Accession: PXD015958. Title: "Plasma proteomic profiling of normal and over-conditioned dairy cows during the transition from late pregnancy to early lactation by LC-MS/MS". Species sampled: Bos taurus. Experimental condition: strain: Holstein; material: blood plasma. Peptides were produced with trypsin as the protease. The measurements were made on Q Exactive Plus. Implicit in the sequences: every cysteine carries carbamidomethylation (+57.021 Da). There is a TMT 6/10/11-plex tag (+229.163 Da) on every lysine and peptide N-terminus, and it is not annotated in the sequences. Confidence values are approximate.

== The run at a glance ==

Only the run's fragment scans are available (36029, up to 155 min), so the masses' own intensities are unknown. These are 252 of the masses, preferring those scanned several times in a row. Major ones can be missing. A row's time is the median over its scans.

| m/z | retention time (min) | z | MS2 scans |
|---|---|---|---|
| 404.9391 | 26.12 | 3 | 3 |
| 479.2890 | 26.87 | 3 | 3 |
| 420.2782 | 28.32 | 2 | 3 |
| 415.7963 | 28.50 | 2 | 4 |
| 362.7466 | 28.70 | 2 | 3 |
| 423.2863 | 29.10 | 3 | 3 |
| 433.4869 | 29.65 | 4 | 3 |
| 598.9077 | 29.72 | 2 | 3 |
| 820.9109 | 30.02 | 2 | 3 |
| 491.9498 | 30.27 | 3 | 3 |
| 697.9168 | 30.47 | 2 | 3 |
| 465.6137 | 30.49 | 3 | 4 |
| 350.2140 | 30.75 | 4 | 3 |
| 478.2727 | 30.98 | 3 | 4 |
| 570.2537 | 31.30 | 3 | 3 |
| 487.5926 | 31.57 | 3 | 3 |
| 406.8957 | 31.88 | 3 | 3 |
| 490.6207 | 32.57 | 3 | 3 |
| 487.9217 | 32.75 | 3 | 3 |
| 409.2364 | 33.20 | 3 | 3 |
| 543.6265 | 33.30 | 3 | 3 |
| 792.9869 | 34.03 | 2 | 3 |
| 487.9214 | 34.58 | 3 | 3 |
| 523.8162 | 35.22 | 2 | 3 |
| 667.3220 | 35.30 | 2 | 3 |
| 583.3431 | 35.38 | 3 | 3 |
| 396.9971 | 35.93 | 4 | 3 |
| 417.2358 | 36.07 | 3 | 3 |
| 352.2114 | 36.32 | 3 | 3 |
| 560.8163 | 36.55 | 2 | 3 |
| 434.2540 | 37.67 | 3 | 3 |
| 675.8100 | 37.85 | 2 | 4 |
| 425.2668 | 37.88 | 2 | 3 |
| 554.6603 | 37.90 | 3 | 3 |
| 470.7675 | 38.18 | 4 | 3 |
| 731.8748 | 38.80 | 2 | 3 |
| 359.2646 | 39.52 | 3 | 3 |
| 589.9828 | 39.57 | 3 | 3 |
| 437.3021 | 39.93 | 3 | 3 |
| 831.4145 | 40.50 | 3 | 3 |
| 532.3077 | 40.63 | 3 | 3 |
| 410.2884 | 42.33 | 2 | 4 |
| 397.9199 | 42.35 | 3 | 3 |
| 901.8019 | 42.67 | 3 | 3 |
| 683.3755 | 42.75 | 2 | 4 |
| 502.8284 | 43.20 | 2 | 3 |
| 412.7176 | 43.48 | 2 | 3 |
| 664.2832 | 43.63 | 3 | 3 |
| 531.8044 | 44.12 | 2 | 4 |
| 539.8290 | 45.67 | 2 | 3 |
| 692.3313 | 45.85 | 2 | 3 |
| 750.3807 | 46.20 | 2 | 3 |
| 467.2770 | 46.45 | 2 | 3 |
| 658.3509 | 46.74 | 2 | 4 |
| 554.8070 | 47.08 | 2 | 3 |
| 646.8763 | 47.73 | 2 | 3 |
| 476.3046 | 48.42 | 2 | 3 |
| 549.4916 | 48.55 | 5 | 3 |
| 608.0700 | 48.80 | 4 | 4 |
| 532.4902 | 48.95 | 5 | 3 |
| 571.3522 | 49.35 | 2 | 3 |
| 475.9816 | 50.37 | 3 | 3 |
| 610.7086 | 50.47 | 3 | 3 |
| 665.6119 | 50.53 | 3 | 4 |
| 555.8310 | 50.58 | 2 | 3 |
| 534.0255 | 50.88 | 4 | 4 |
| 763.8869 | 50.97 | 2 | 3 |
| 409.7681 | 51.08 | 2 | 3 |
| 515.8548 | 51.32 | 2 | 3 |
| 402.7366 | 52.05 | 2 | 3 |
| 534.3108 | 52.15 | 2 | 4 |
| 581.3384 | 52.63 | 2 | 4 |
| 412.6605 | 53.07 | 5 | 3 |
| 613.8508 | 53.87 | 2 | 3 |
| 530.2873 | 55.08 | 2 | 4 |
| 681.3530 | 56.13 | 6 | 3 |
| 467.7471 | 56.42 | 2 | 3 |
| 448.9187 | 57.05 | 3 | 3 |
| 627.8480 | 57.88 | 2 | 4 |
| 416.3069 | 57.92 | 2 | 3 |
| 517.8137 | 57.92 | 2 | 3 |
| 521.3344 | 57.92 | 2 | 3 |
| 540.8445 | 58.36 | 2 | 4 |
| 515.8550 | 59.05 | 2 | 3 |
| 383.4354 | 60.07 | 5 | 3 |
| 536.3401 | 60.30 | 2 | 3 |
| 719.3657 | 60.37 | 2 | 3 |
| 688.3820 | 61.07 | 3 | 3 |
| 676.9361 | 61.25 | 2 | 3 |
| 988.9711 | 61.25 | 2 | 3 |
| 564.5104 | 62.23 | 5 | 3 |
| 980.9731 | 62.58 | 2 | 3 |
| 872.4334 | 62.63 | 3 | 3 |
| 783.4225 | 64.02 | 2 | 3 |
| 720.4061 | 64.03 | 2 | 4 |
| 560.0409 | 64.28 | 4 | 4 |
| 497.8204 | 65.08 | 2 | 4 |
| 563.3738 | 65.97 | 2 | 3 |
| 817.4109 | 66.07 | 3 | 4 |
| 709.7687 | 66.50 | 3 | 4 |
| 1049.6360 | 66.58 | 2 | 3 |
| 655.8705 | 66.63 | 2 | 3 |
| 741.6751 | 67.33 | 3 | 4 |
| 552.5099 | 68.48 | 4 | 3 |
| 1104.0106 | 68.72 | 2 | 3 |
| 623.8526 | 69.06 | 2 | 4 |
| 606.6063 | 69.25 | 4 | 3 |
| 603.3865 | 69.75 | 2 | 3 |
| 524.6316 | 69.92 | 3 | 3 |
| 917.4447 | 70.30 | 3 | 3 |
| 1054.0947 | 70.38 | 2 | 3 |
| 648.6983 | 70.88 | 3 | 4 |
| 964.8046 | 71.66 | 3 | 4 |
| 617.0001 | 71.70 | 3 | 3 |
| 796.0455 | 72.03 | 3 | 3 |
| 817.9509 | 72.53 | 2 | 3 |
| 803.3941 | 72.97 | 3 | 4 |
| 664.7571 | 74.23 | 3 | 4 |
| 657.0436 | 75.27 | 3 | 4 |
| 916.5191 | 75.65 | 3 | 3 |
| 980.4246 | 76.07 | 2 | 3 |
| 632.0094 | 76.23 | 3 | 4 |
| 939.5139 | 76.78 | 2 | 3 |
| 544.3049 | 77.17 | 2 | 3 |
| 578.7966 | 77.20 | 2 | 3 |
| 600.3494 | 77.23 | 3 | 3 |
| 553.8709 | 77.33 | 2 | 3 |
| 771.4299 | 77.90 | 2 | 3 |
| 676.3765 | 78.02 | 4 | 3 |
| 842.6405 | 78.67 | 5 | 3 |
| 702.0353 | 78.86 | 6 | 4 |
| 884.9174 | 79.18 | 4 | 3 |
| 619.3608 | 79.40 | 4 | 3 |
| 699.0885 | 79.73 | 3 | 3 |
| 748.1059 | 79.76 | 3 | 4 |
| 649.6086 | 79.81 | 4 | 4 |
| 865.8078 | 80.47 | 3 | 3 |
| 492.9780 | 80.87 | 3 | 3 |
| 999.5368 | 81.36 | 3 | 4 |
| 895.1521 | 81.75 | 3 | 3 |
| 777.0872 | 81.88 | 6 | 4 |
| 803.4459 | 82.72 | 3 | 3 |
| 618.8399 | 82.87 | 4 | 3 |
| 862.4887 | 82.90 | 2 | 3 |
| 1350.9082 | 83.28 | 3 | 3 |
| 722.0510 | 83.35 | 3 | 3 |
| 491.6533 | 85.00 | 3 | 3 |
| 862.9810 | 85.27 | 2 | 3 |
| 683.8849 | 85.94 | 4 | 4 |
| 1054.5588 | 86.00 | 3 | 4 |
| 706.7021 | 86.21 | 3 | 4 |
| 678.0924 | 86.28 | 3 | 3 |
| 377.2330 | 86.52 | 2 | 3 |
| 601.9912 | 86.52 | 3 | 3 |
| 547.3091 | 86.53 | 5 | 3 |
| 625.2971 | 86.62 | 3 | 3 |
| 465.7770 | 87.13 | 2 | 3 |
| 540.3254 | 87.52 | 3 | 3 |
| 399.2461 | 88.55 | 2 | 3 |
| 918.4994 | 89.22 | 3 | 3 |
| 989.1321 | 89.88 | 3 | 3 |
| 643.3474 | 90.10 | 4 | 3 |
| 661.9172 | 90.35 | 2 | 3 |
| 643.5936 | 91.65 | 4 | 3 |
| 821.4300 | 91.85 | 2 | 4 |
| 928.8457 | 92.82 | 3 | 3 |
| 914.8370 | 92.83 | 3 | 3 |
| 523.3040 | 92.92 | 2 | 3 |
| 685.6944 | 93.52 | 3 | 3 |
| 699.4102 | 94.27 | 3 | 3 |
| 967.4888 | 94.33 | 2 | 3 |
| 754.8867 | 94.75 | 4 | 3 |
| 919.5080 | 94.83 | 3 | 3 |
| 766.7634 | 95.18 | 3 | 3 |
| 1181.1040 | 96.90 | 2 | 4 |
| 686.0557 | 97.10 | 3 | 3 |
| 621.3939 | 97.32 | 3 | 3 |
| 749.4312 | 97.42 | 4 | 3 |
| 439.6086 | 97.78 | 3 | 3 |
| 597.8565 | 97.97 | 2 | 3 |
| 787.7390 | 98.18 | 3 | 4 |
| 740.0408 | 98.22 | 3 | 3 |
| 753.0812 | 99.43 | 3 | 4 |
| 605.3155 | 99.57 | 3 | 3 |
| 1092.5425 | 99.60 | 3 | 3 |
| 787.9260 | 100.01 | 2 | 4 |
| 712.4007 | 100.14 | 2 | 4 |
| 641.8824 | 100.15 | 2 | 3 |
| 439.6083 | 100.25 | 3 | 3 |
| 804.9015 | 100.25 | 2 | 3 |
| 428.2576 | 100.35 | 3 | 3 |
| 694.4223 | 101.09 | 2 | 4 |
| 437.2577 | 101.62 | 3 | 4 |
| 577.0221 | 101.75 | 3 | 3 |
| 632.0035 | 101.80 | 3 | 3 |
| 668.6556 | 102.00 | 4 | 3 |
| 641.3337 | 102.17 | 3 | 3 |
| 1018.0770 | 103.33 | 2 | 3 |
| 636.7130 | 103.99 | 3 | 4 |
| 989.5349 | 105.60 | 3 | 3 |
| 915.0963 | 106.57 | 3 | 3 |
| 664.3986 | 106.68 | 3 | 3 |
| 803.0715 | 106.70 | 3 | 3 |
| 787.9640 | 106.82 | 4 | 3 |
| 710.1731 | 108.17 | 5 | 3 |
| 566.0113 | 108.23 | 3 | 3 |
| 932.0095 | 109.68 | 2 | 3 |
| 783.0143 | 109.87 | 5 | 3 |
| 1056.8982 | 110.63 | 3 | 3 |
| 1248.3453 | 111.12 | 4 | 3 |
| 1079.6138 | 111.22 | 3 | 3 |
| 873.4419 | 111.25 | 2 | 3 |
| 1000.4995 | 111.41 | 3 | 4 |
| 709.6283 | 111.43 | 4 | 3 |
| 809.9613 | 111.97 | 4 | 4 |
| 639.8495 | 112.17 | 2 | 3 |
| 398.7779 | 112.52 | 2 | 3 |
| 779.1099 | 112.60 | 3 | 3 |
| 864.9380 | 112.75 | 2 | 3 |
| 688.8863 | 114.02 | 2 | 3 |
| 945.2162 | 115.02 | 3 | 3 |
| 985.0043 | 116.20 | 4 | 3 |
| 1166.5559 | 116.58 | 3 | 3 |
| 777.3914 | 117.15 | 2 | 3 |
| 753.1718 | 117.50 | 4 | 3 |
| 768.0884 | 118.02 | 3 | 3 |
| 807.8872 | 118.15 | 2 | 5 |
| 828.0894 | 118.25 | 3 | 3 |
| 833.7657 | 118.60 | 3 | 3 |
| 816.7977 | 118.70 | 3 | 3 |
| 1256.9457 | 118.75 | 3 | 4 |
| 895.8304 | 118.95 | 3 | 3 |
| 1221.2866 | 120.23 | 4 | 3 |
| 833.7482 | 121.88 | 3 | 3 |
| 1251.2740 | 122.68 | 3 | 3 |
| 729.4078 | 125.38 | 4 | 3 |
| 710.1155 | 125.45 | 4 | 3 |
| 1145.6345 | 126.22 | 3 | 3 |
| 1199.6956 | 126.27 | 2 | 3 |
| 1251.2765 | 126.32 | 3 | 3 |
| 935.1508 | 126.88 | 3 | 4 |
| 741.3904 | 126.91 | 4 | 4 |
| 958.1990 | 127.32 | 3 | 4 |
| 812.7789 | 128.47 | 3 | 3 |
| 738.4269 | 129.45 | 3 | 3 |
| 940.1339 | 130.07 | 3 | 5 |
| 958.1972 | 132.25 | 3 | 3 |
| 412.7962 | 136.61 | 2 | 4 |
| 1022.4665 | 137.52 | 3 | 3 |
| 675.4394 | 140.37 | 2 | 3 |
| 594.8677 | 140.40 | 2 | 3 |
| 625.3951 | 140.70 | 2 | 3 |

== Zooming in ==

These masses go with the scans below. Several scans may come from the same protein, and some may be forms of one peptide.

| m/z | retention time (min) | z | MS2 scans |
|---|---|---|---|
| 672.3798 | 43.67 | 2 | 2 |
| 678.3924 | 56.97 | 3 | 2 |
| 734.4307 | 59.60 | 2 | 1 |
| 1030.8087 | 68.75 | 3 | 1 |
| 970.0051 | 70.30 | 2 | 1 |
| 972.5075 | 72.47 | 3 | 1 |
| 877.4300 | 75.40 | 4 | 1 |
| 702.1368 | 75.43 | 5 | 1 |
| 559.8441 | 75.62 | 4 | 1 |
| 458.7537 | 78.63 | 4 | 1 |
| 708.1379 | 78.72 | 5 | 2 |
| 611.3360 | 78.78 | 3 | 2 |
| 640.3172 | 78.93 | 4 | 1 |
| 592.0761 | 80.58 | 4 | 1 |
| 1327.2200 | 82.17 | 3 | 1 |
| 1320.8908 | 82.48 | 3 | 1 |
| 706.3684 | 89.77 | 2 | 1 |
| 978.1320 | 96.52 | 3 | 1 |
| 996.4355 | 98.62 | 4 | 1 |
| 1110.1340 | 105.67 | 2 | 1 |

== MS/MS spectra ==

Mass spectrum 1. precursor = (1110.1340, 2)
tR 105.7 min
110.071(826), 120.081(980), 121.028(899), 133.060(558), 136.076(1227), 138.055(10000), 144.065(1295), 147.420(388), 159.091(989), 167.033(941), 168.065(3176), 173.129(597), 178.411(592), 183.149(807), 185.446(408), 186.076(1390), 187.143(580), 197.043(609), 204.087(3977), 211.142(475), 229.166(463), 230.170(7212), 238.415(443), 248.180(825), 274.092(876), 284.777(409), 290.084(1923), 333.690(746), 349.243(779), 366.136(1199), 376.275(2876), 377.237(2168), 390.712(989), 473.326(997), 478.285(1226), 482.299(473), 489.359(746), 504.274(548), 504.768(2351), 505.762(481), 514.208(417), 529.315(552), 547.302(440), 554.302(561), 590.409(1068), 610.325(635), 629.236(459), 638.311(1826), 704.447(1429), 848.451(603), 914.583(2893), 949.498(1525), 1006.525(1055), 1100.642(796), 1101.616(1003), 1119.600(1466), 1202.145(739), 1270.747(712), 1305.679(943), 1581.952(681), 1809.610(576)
Leading candidate: FTCPLTGLWPINTLK
P(correct): 99%
Matched peaks:
imm(F)	120.081
imm(W)	159.091
cleaved tag	230.170
a1	349.243
y1	376.275
b1	377.237
b2	478.285
int. PLTGL	482.299
y2	489.359
y3	590.409
a3	610.325
b3	638.311
y4	704.447
b5	848.451
y6	914.583
b6	949.498
b7	1006.525
precursor-NH3++	1101.616
b8	1119.600
b9	1305.679
y12	1581.952

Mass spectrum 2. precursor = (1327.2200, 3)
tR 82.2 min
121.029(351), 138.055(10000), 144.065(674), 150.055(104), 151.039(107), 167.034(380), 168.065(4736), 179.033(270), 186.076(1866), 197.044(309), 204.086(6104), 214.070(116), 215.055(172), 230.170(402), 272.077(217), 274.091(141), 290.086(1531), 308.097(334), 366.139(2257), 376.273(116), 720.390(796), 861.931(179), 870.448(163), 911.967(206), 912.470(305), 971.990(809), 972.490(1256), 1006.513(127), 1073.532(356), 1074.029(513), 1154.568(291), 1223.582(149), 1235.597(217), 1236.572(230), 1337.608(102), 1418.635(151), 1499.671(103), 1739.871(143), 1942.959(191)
Leading candidate: FGNWSAQPSCK plus an N-glycan near 2238 Da; its composition is open, taking the precursor as the M+2 isotope peak
P(correct): 90%
Matched peaks:
HexNAc fragment oxonium	138.055
HexNAc fragment oxonium	144.065
HexNAc-2H2O oxonium	168.065
HexNAc-H2O oxonium	186.076
HexNAc oxonium	204.086
cleaved tag	230.170
NeuAc-H2O oxonium	274.091
HexHexNAc oxonium	366.139
y1	376.273
y4	720.390
Y0++	870.448
Y1++	971.990
Y1++ isotope	972.490
y7	1006.513
Y2++	1073.532
Y2++ isotope	1074.029
Y3++	1154.568
Y4++	1235.597
Y0	1739.871
Y1	1942.959

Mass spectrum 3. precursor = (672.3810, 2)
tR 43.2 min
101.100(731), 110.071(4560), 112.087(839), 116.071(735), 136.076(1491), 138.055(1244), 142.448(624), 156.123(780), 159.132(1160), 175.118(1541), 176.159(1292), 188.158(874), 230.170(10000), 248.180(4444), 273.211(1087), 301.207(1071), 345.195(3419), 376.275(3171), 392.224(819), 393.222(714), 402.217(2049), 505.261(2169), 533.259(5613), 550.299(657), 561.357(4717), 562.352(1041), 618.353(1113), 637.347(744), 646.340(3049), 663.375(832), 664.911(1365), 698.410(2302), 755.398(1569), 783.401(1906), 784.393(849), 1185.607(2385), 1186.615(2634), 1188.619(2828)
Leading candidate: N[+0.9840]GMLHGQK
P(correct): 99%
Matched peaks:
imm(H)	110.071
cleaved tag	230.170
b1	345.195
y1	376.275
b2	402.217
a3	505.261
b3	533.259
y3	561.357
b4	646.340
precursor-H2O++	663.375
y4	698.410
b5	783.401

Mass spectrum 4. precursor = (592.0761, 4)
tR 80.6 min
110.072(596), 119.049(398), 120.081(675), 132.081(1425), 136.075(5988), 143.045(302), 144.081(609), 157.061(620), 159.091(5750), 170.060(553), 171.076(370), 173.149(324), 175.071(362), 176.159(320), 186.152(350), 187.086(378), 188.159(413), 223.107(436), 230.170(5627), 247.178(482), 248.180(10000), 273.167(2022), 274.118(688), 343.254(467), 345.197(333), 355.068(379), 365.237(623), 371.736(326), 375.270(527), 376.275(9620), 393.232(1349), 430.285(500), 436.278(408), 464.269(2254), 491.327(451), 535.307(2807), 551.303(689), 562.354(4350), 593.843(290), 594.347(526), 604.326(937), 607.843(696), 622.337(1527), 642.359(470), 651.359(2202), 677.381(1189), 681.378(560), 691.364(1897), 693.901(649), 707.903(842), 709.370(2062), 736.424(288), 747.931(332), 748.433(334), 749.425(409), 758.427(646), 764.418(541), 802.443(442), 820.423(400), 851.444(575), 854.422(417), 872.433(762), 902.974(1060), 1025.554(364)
Leading candidate: FTGSQPFGRGVEHATANK isolated at M+3
P(correct): 25%
Next best: another sequence or form, 75%
Matched peaks:
imm(H)	110.072
imm(F)	120.081
cleaved tag	230.170
y1	376.275
b3	535.307
a4	594.347
b9++	604.326
b4	622.337
y12++	758.427

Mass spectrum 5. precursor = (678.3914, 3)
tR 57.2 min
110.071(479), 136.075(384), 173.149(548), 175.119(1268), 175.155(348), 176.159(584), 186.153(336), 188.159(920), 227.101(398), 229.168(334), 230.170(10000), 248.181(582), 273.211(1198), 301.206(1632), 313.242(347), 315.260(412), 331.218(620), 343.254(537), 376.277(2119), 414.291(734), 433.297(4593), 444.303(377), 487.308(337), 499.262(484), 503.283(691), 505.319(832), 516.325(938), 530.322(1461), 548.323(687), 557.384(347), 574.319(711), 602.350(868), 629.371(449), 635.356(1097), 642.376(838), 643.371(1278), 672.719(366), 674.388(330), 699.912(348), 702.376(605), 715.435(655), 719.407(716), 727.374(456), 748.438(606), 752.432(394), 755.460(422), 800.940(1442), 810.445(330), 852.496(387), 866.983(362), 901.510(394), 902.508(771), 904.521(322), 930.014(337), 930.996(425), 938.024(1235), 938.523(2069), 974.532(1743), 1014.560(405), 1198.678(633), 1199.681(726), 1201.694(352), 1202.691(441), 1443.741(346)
Leading candidate: ALCQKPEISN[+0.9840]GK
P(correct): 99%
Matched peaks:
cleaved tag	230.170
a1	273.211
b1	301.206
y1	376.277
b2	414.291
y2	433.297
b5++	530.322
y3	548.323
b3	574.319
y4	635.356
b7++	643.371
precursor-NH3+++	672.719
a4	674.388
b8++	699.912
b4	702.376
y5	748.438
b10++	800.940
y10++	810.445
y11++	866.983
y7	974.532

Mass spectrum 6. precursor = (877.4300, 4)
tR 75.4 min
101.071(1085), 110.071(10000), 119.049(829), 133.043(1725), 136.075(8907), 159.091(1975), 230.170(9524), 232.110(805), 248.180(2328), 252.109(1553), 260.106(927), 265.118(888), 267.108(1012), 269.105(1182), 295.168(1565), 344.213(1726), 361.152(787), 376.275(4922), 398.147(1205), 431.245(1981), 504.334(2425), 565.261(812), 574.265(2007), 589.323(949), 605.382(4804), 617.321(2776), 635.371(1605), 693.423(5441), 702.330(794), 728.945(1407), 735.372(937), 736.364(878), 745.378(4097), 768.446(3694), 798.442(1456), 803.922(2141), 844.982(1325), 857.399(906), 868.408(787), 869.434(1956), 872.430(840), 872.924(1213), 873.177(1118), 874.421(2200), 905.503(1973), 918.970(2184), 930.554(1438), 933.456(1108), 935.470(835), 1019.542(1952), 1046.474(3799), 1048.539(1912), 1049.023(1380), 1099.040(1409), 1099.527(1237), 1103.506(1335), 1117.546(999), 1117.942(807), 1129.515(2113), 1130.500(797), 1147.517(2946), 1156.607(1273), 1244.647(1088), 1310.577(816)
Leading candidate: NSWQEGDTYTCVVMHEALHNHYTQK
P(correct): 90%
Matched peaks:
imm(Q)	101.071
imm(H)	110.071
imm(C(cam))	133.043
imm(Y)	136.075
imm(W)	159.091
cleaved tag	230.170
int. CV-CO	232.110
int. HN	252.109
int. CV	260.106
int. TY	265.118
int. HE	267.108
int. MH	269.105
b1	344.213
int. TCV	361.152
y1	376.275
int. MHE	398.147
b2	431.245
y2	504.334
a3	589.323
y3	605.382
b3	617.321
b4	745.378
y4	768.446
y11++	803.922
b5-NH3	857.399
y12++	869.434
precursor-H2O++++	872.924
precursor-NH3++++	873.177
b5	874.421
y5	905.503
y13++	918.970
y6	1019.542
b7	1046.474
y16++	1099.040
b8-H2O	1129.515
b8-NH3	1130.500
b8	1147.517
y7	1156.607
b9	1310.577

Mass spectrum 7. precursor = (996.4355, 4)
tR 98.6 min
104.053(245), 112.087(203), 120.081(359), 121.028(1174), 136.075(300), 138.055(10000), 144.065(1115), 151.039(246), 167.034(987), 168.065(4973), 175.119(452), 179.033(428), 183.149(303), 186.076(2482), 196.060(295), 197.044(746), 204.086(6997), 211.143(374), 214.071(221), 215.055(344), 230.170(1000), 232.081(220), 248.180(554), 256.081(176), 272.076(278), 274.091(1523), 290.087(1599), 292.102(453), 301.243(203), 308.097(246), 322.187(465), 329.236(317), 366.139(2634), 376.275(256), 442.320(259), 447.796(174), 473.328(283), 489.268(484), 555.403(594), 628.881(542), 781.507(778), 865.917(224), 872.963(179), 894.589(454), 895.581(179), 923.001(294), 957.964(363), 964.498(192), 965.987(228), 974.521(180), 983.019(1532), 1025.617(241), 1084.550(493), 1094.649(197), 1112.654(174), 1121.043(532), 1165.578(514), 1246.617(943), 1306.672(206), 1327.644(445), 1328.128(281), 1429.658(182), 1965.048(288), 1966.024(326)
Leading candidate: VCPFAGILEN[+2220.7674]GTVR
P(correct): 90%
Matched peaks:
imm(R-NH3)	112.087
imm(F)	120.081
HexNAc fragment oxonium	138.055
HexNAc fragment oxonium	144.065
HexNAc-2H2O oxonium	168.065
y1	175.119
HexNAc-H2O oxonium	186.076
HexNAc oxonium	204.086
cleaved tag	230.170
NeuAc-H2O oxonium	274.091
NeuGc-H2O oxonium	290.087
NeuAc oxonium	292.102
a1	301.243
NeuGc oxonium	308.097
b1	329.236
HexHexNAc oxonium	366.139
b2	489.268
b7	974.521
Y1++	983.019
Y2++	1084.550
Y3++	1165.578
Y4++	1246.617
Y5++	1327.644
Y1	1965.048

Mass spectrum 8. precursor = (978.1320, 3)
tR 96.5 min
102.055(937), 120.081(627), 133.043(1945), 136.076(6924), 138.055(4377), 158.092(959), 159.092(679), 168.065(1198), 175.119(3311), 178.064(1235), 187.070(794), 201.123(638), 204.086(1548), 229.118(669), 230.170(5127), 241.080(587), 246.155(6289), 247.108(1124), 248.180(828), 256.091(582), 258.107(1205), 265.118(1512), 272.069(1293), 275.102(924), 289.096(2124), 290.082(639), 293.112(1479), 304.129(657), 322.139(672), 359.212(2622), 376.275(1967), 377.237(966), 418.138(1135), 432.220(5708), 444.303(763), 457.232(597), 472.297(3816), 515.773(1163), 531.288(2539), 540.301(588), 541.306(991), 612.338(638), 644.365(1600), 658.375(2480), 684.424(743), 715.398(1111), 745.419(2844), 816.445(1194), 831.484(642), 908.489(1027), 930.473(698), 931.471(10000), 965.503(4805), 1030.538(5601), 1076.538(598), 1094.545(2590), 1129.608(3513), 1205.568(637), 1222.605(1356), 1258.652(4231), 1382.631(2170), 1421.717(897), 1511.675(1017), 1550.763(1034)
Leading candidate: EIWGTDVVEYECQEGYTLVGEAR
P(correct): 99%
Matched peaks:
imm(E)	102.055
imm(C(cam))	133.043
imm(Y)	136.076
y1-NH3	158.092
imm(W)	159.092
y1	175.119
int. EG	187.070
int. VE-CO	201.123
int. VE	229.118
cleaved tag	230.170
y2	246.155
int. YT-H2O	247.108
int. QE	258.107
int. YT	265.118
int. EC-H2O	272.069
int. EY-H2O	275.102
int. CQ	289.096
int. EC	290.082
int. EY	293.112
int. GYT-H2O	304.129
int. GYT	322.139
b1	359.212
int. ECQ	418.138
y4	432.220
a2	444.303
b2	472.297
y5	531.288
b3	658.375
b4	715.398
y7	745.419
b5	816.445
y8	908.489
b6	931.471
y9	965.503
b7	1030.538
y10-H2O	1076.538
y10	1094.545
b8	1129.608
y11-NH3	1205.568
y11	1222.605
b9	1258.652
y12	1382.631
b10	1421.717
y13	1511.675
b11	1550.763

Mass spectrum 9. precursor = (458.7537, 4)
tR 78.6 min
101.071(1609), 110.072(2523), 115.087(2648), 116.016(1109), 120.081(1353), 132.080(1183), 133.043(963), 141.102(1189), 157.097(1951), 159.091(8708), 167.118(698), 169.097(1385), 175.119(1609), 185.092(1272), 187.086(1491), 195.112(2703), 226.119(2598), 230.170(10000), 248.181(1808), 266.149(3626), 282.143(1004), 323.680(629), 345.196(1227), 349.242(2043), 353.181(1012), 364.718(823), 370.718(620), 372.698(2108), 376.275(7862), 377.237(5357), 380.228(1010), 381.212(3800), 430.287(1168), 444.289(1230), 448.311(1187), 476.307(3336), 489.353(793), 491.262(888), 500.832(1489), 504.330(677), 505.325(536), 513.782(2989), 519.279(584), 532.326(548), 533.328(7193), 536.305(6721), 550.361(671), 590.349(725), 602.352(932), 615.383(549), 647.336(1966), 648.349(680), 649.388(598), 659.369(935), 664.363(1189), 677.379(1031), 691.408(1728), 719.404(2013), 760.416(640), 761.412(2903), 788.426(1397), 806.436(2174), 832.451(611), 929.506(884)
Leading candidate: FVGWSPPAPQCK
P(correct): 99%
Matched peaks:
imm(Q)	101.071
imm(F)	120.081
imm(C(cam))	133.043
int. PA-CO	141.102
int. VG	157.097
imm(W)	159.091
int. PP-CO	167.118
int. PA	169.097
int. SP	185.092
int. PP	195.112
int. PQ	226.119
cleaved tag	230.170
int. PPA	266.149
int. SPP	282.143
a1	349.242
int. SPPA	353.181
y4-NH3++	372.698
y1	376.275
b1	377.237
y4++	381.212
a2	448.311
b2	476.307
int. PPAPQ	491.262
y7++	513.782
y2-NH3	519.279
b3	533.328
y2	536.305
y3-NH3	647.336
y3	664.363
a4	691.408
b4	719.404
y4	761.412
b5-H2O	788.426
b5	806.436
y5	832.451
y6	929.506

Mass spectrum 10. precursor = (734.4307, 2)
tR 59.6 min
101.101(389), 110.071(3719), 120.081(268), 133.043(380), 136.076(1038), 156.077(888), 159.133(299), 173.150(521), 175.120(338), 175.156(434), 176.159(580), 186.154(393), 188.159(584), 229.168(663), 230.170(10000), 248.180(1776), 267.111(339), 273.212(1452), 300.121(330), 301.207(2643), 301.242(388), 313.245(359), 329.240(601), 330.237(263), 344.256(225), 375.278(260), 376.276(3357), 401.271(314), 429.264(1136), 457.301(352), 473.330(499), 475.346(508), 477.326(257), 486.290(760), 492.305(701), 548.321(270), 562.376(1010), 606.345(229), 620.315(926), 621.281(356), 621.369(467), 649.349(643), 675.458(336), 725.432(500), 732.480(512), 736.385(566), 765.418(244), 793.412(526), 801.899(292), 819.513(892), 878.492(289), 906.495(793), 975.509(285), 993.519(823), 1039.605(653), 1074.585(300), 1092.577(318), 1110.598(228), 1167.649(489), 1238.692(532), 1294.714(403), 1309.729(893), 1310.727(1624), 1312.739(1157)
Leading candidate: AQGYSGLSVK
P(correct): 99%
Matched peaks:
imm(Y)	136.076
cleaved tag	230.170
a1	273.212
b1	301.207
y1	376.276
a2	401.271
b2	429.264
y2	475.346
b3	486.290
y3	562.376
b4	649.349
y4	675.458
precursor-H2O++	725.432
y5	732.480
b5	736.385
b6	793.412
y6	819.513
a7	878.492
b7	906.495
b8-H2O	975.509
b8	993.519
y8	1039.605
b9-H2O	1074.585
b9	1092.577
y9	1167.649

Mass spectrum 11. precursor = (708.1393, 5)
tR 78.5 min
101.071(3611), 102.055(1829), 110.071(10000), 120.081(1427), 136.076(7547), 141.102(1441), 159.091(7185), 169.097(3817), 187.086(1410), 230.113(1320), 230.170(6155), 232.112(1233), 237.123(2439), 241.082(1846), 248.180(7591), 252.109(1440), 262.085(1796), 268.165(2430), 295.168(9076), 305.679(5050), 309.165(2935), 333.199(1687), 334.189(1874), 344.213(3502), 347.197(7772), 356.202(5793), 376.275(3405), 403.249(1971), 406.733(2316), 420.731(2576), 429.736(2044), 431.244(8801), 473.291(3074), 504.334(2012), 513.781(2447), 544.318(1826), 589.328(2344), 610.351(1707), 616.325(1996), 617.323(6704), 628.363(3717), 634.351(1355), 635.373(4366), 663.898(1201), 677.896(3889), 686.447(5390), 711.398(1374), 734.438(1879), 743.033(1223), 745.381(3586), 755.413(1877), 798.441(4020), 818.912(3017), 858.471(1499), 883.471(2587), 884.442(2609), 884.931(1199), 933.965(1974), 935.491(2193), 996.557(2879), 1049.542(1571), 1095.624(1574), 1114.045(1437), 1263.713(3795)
Leading candidate: NSWQEGDTYTCVVMHE[+14.0157]ALHNH[+15.9949]YTQK
P(correct): 10%
Next best: NSWQEGDTYTCVVMH[+15.9949]E[+14.0157]ALHNHYTQK, 10%; NSWQEGDTYTCVVMHE[+14.0157]ALH[+15.9949]NHYTQK, 10%; NSWQEGDTYTCVVM[+15.9949]HE[+14.0157]ALHNHYTQK, 10%; another sequence or form, 60%
Matched peaks for the first candidate:
imm(Q)	101.071
imm(E)	102.055
imm(H)	110.071
imm(Y)	136.076
imm(W)	159.091
cleaved tag	230.170
b1	344.213
y1	376.275
a2	403.249
b2	431.244
y2	504.334
a3	589.328
b3	617.323
y16+++	743.033
b4	745.381
y12++	884.442
y16++	1114.045

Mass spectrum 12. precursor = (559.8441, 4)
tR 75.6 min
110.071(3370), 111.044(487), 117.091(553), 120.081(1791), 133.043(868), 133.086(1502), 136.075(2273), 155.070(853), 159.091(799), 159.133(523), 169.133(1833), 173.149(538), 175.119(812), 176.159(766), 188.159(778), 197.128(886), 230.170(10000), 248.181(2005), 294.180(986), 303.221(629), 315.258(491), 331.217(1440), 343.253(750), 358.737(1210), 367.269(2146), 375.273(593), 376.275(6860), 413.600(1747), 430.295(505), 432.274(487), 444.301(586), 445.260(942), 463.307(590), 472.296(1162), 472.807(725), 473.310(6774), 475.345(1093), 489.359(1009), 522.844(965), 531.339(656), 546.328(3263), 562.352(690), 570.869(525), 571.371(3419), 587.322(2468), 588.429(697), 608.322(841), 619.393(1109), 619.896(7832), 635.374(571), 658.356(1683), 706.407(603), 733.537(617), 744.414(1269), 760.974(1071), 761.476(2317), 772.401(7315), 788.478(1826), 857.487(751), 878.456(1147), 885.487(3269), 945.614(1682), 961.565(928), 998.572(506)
Leading candidate: IEDANLIPPVPDKK
P(correct): 99%
Matched peaks:
int. PV-CO	169.133
int. PV	197.128
cleaved tag	230.170
int. PPV	294.180
a1	315.258
b1	343.253
y2++	367.269
y1	376.275
y7+++	413.600
a2	444.301
b2	472.296
y4++	473.310
y5++	522.844
y6++	571.371
b3	587.322
y7++	619.896
b4	658.356
y2	733.537
b5	772.401
a6	857.487
b6	885.487
y4	945.614
b7	998.572

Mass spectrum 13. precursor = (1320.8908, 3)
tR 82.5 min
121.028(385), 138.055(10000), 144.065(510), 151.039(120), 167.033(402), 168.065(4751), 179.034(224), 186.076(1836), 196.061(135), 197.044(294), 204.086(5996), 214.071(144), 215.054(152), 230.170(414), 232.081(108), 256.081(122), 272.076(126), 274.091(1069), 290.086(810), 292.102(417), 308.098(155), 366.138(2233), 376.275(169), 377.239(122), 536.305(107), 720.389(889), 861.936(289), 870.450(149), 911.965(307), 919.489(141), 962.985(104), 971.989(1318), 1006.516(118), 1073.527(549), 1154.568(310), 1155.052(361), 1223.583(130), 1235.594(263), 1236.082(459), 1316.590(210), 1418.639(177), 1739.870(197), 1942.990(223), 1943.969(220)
Leading candidate: FGN[+2220.7674]WSAQPSCK
P(correct): 90%
Matched peaks:
HexNAc fragment oxonium	138.055
HexNAc fragment oxonium	144.065
HexNAc-2H2O oxonium	168.065
HexNAc-H2O oxonium	186.076
HexNAc oxonium	204.086
cleaved tag	230.170
NeuAc-H2O oxonium	274.091
NeuGc-H2O oxonium	290.086
NeuAc oxonium	292.102
NeuGc oxonium	308.098
HexHexNAc oxonium	366.138
y1	376.275
b1	377.239
y2	536.305
y4	720.389
Y0++	870.450
y6	919.489
Y1++	971.989
y7	1006.516
Y2++	1073.527
Y3++	1154.568
Y4++	1235.594
Y1	1942.990

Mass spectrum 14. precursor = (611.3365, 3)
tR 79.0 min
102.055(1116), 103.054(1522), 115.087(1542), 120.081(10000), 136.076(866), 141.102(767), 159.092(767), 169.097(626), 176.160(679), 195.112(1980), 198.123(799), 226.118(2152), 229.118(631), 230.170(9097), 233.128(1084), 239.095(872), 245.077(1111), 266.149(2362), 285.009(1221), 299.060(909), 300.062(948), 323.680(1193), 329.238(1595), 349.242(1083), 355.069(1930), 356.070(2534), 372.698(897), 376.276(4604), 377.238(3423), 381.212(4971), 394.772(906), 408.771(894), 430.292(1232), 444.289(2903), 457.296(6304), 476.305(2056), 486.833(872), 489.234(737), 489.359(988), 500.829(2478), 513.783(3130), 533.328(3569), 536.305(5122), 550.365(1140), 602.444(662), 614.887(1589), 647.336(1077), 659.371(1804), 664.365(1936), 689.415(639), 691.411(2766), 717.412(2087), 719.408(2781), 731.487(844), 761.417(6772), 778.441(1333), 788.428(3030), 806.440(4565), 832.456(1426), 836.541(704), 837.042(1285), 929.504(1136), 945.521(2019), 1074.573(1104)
The same neutral mass as scan 9, in a different charge state and at about the same time. The peaks in common include scan 9's y1, y2, y3, y4, y4++, y5, y6 and y7++.
Leading candidate: FVGWSPPAPQCK
P(correct): 99%
Matched peaks:
imm(F)	120.081
int. PA-CO	141.102
imm(W)	159.092
int. PA	169.097
int. PP	195.112
int. PQ-CO	198.123
int. PQ	226.118
cleaved tag	230.170
int. PPA	266.149
a1	349.242
y4-NH3++	372.698
y1	376.276
b1	377.238
y4++	381.212
b2	476.305
y7++	513.783
b3	533.328
y2	536.305
y3-NH3	647.336
y3	664.365
a4	691.411
b4	719.408
y4	761.417
a5	778.441
b5-H2O	788.428
b5	806.440
y5	832.456
y6	929.504

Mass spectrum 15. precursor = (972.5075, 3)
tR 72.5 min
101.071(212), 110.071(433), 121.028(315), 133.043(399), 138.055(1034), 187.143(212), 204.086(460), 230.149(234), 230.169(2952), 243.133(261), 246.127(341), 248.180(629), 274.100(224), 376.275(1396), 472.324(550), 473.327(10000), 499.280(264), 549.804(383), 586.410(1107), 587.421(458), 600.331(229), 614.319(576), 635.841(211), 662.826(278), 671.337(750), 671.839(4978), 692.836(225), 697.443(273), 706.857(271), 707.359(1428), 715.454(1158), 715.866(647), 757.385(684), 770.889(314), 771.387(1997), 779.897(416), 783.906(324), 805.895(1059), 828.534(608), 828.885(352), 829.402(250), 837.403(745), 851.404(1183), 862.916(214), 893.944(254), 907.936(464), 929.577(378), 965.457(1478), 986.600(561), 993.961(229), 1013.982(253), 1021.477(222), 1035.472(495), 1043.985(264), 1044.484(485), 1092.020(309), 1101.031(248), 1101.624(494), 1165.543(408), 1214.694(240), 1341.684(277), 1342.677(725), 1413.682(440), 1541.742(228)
Leading candidate: KCSYTEDAQCIDGTIEIPK
P(correct): 99%
Matched peaks:
imm(Q)	101.071
imm(C(cam))	133.043
cleaved tag	230.169
int. IE	243.133
int. DGT	274.100
y1	376.275
y2	473.327
b4++	499.280
b5++	549.804
y3	586.410
b1	587.421
b6++	614.319
b7-H2O++	662.826
b7++	671.839
y4-H2O	697.443
b8++	707.359
y4	715.454
b9++	771.387
y5	828.534
b10++	851.404
b11++	907.936
y6	929.577
b12++	965.457
y7	986.600
b13++	993.961
b14-H2O++	1035.472
b14++	1044.484
b15-H2O++	1092.020
b15++	1101.031
y8	1101.624
b16++	1165.543
b7	1342.677
b8	1413.682
b9	1541.742

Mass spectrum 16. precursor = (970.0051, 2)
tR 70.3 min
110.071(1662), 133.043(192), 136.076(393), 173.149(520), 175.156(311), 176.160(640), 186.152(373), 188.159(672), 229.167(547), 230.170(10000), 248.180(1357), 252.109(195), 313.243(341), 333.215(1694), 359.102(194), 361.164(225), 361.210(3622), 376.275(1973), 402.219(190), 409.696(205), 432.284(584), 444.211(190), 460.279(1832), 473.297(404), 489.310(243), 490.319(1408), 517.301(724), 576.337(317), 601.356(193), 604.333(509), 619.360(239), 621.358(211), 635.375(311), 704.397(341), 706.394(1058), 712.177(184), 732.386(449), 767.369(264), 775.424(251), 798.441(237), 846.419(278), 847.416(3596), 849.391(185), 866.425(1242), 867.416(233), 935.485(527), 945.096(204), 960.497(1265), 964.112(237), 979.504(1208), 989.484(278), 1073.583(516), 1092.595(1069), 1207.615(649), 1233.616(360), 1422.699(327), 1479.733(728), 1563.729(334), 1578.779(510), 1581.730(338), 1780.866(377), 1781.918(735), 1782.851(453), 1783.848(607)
Leading candidate: MVGSQDILCSENK
P(correct): 99%
Matched peaks:
imm(C(cam))	133.043
cleaved tag	230.170
a1	333.215
b1	361.210
y1	376.275
a2	432.284
int. SQDI	444.211
b2	460.279
y2-NH3	473.297
a3	489.310
y2	490.319
b3	517.301
a4	576.337
y3-H2O	601.356
b4	604.333
y3	619.360
a5	704.397
y4	706.394
b5	732.386
b6	847.416
y5-NH3	849.391
y5	866.425
b7	960.497
y6	979.504
b8	1073.583
y7	1092.595
y8	1207.615
b9	1233.616
y10	1422.699
y11	1479.733
b12	1563.729
y12	1578.779

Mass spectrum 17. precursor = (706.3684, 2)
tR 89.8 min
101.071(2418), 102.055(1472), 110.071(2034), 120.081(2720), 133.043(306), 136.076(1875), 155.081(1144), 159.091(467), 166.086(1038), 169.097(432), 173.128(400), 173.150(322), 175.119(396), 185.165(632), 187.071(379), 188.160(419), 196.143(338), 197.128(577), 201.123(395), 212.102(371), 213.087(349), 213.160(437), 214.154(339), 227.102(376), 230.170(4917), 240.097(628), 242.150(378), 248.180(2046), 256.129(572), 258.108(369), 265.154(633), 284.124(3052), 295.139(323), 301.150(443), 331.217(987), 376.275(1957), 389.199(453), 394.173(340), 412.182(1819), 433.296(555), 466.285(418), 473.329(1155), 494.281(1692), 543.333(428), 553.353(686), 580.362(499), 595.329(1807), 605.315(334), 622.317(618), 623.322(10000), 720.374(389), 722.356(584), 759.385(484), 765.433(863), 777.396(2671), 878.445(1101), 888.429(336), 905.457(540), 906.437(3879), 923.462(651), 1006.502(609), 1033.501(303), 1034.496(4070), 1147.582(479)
Leading candidate: TYEPGEQIVF
P(correct): 99%
Matched peaks:
imm(Q)	101.071
imm(E)	102.055
imm(F)	120.081
imm(Y)	136.076
int. PG	155.081
y1	166.086
int. IV-CO	185.165
int. GE	187.071
int. IV	213.160
int. QI-CO	214.154
int. EP	227.102
cleaved tag	230.170
int. EQ-H2O	240.097
int. QI	242.150
int. EQ	258.108
y2	265.154
int. EPG	284.124
b1	331.217
int. PGEQ	412.182
a2	466.285
b2	494.281
a3	595.329
b3-H2O	605.315
b3	623.322
b4	720.374
b5-H2O	759.385
b5	777.396
a6	878.445
b6-H2O	888.429
b6	906.437
a7	1006.502
b7	1034.496
b8	1147.582

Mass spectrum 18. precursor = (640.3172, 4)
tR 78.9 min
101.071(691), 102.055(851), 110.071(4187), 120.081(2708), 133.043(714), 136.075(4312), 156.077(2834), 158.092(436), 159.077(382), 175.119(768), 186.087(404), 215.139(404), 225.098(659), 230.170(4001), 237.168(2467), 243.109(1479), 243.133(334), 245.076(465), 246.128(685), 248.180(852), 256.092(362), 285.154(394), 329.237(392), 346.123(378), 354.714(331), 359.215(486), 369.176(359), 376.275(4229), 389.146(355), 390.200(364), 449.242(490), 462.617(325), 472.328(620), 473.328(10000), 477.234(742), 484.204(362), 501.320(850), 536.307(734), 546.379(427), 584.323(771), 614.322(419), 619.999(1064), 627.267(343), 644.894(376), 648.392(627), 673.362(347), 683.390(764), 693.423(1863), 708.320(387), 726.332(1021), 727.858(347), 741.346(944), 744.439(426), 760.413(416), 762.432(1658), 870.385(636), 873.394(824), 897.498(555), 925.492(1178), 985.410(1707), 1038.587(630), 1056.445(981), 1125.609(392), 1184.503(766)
Relative to scan 15, the neutral mass is about 357.26 Da lighter. Recurring here: scan 15's y1 and y2. Moved by the same mass: that scan's b7 to 985.410 (b6 here), b9 to 1184.503 (b8 here).
Leading candidate: CSYTEDAQCIDGTIEIPK
P(correct): 99%
Matched peaks:
imm(Q)	101.071
imm(E)	102.055
imm(C(cam))	133.043
imm(Y)	136.075
cleaved tag	230.170
y2++	237.168
int. TED	346.123
y1	376.275
int. CID	389.146
b1	390.200
a2	449.242
y2	473.328
b2	477.234
b4	741.346
b5	870.385
b6	985.410
b7	1056.445
b8	1184.503

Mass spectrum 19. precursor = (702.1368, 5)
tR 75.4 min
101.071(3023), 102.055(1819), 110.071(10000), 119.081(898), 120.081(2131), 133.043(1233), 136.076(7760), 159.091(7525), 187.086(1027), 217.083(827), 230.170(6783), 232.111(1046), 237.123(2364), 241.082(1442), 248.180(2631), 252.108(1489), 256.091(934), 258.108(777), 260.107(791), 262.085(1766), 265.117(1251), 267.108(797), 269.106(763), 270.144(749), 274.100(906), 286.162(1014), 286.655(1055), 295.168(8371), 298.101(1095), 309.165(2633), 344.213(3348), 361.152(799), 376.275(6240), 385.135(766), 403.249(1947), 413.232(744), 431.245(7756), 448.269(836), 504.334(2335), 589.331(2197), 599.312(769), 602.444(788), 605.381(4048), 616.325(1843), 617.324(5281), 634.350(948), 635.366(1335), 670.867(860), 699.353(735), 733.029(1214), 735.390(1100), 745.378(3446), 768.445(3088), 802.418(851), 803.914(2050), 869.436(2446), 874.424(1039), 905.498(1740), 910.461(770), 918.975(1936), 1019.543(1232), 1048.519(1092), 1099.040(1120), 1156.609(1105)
Same neutral mass as scan 6, at another charge and at about the same time. Shared peaks include that scan's y4, y5, y6, y7, y11++, y12++, y13++ and y16++.
Leading candidate: NSWQEGDTYTCVVMHEALHNHYTQK
P(correct): 99%
Matched peaks:
imm(Q)	101.071
imm(E)	102.055
imm(H)	110.071
imm(C(cam))	133.043
imm(Y)	136.076
imm(W)	159.091
int. DT	217.083
cleaved tag	230.170
int. CV-CO	232.111
int. TY-CO	237.123
int. HN	252.108
int. GDT-H2O	256.091
int. QE	258.108
int. CV	260.107
int. TC	262.085
int. TY	265.117
int. HE	267.108
int. MH	269.106
int. GDT	274.100
b1	344.213
int. TCV	361.152
y1	376.275
a2	403.249
b2-H2O	413.232
b2	431.245
y2	504.334
a3	589.331
b3-H2O	599.312
y3	605.381
b3	617.324
y9++	670.867
y15+++	699.353
y16+++	733.029
y10++	735.390
b4	745.378
y4	768.445
y11++	803.914
y12++	869.436
b5	874.424
y5	905.498
y13-NH3++	910.461
y13++	918.975
y6	1019.543
y15++	1048.519
y16++	1099.040
y7	1156.609

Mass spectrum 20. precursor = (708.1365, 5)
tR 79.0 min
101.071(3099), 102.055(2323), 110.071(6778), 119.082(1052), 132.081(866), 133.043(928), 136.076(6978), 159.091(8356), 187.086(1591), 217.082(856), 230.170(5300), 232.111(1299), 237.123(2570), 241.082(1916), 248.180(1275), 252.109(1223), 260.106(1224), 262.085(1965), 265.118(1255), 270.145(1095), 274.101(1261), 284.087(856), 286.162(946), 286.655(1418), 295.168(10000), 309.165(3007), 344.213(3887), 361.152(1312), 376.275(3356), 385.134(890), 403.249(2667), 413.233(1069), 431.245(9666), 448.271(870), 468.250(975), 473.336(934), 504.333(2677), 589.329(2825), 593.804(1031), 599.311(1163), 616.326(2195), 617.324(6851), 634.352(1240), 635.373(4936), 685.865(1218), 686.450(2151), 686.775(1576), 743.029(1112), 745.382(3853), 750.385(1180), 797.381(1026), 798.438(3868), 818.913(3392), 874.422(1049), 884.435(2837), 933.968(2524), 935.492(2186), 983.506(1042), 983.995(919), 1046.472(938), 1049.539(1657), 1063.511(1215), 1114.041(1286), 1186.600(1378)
Leading candidate: NSWQEGDTYTCVVMHE[+14.0157]ALHNH[+15.9949]YTQK
P(correct): 35%
Next best: NSWQEGDTYTCVVMHE[+14.0157]ALH[+15.9949]NHYTQK, 30%; NSWQEGDTYTCVVMH[+15.9949]E[+14.0157]ALHNHYTQK, 15%; NSWQEGDTYTCVVM[+15.9949]HE[+14.0157]ALHNHYTQK, 10%
Matched peaks for the first candidate:
imm(Q)	101.071
imm(E)	102.055
imm(H)	110.071
imm(C(cam))	133.043
imm(Y)	136.076
imm(W)	159.091
int. DT	217.082
cleaved tag	230.170
int. CV-CO	232.111
int. TY-CO	237.123
int. HN	252.109
int. CV	260.106
int. TC	262.085
int. TY	265.118
int. GDT	274.101
b1	344.213
int. TCV	361.152
y1	376.275
a2	403.249
b2-H2O	413.233
b2	431.245
y2	504.333
a3	589.329
b3-H2O	599.311
b3	617.324
y8-H2O++	634.352
y16+++	743.029
b4	745.382
y10++	750.385
y17+++	797.381
y11++	818.913
b5	874.422
y12++	884.435
y13++	933.968
y14++	983.506
b7	1046.472
y15++	1063.511
y16++	1114.041
y17-H2O++	1186.600

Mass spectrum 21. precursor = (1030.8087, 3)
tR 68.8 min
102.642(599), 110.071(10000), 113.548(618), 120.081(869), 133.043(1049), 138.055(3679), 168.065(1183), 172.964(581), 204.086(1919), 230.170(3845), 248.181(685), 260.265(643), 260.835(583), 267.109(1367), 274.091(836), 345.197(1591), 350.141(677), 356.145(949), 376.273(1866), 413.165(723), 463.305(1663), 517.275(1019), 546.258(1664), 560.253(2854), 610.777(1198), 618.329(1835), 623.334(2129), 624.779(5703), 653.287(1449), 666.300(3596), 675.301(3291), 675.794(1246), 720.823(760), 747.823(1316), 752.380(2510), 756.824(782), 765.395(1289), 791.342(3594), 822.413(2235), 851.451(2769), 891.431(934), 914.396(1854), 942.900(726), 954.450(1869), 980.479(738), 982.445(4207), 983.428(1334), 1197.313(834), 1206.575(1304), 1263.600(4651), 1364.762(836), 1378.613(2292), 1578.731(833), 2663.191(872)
Leading candidate: DTATFGCHETYSLDGPEEVECSK
P(correct): 99%
Matched peaks:
imm(H)	110.071
imm(F)	120.081
imm(C(cam))	133.043
cleaved tag	230.170
int. HE	267.109
b1	345.197
int. PEE	356.145
y1	376.273
int. GPEE	413.165
y2	463.305
b3	517.275
y7-H2O++	546.258
b8++	560.253
b4	618.329
y3	623.334
b9++	624.779
b10-H2O++	666.300
b10++	675.301
b11-H2O++	747.823
y4	752.380
b11++	756.824
b5	765.395
b12-H2O++	791.342
b6	822.413
y5	851.451
b14++	914.396
b15++	942.900
a7	954.450
y6	980.479
b7	982.445
y8	1206.575
y9	1263.600
y10	1378.613
y12	1578.731

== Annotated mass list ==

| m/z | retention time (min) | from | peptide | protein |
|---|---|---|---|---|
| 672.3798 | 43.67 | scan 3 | N[+0.9840]GMLHGQK | APOH |
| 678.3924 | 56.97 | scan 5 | ALCQKPEISN[+0.9840]GK | Sushi domain-containing protein (G3N0S9) |
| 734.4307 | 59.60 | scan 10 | AQGYSGLSVK | THBS1 |
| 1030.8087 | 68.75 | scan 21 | DTATFGCHETYSLDGPEEVECSK | APOH |
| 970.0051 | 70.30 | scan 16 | MVGSQDILCSENK | Sushi domain-containing protein (G3N0S9) |
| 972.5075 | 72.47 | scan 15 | KCSYTEDAQCIDGTIEIPK | APOH |
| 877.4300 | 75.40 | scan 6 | NSWQEGDTYTCVVMHEALHNHYTQK | Ig-like domain-containing protein (A0A3Q1M3L6) |
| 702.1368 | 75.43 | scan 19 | NSWQEGDTYTCVVMHEALHNHYTQK | Ig-like domain-containing protein (A0A3Q1M3L6) |
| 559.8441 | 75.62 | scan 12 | IEDANLIPPVPDKK | THBS1 |
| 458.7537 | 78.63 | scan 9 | FVGWSPPAPQCK | Sushi domain-containing protein (G3N0S9) |
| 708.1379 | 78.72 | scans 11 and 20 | NSWQEGDTYTCVVMHE[+14.0157]ALHNH[+15.9949]YTQK (site uncertain) | Ig-like domain-containing protein (A0A3Q1M3L6) |
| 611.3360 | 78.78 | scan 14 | FVGWSPPAPQCK | Sushi domain-containing protein (G3N0S9) |
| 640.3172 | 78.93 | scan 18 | CSYTEDAQCIDGTIEIPK | APOH |
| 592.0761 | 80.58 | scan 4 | FTGSQPFGRGVEHATANK isolated at M+3 (only a guess) | THBS1, if the peptide is right |
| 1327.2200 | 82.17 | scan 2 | FGNWSAQPSCK, glycosylated (about 2238 Da of glycan, composition uncertain), taking the precursor as the M+2 isotope peak | APOH |
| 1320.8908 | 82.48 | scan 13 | FGN[+2220.7674]WSAQPSCK | APOH |
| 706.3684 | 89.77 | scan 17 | TYEPGEQIVF | APOH |
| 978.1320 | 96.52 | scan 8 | EIWGTDVVEYECQEGYTLVGEAR | Sushi domain-containing protein (G3N0S9) |
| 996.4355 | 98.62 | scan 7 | VCPFAGILEN[+2220.7674]GTVR | APOH |
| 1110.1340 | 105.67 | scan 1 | FTCPLTGLWPINTLK | APOH |

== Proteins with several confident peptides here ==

- Scans 1, 2, 3, 7, 13, 15, 17, 18 and 21: 8 peptides of Beta-2-glycoprotein 1 (APOH, P17690). These scans cover residues 40-49, 64-78, 83-96, 228-261, 288-295 and 306-324 of its 345 residues.
- Scans 5, 8, 9, 14 and 16: 4 peptides of Sushi domain-containing protein (G3N0S9). These scans cover residues 44-66, 71-94 and 118-130 of its 192 residues.
- Scans 10 and 12: 2 peptides of Thrombospondin-1 (THBS1, Q28178). These scans cover residues 61-74 and 1055-1064 of its 1170 residues. Scan 4 may belong here too.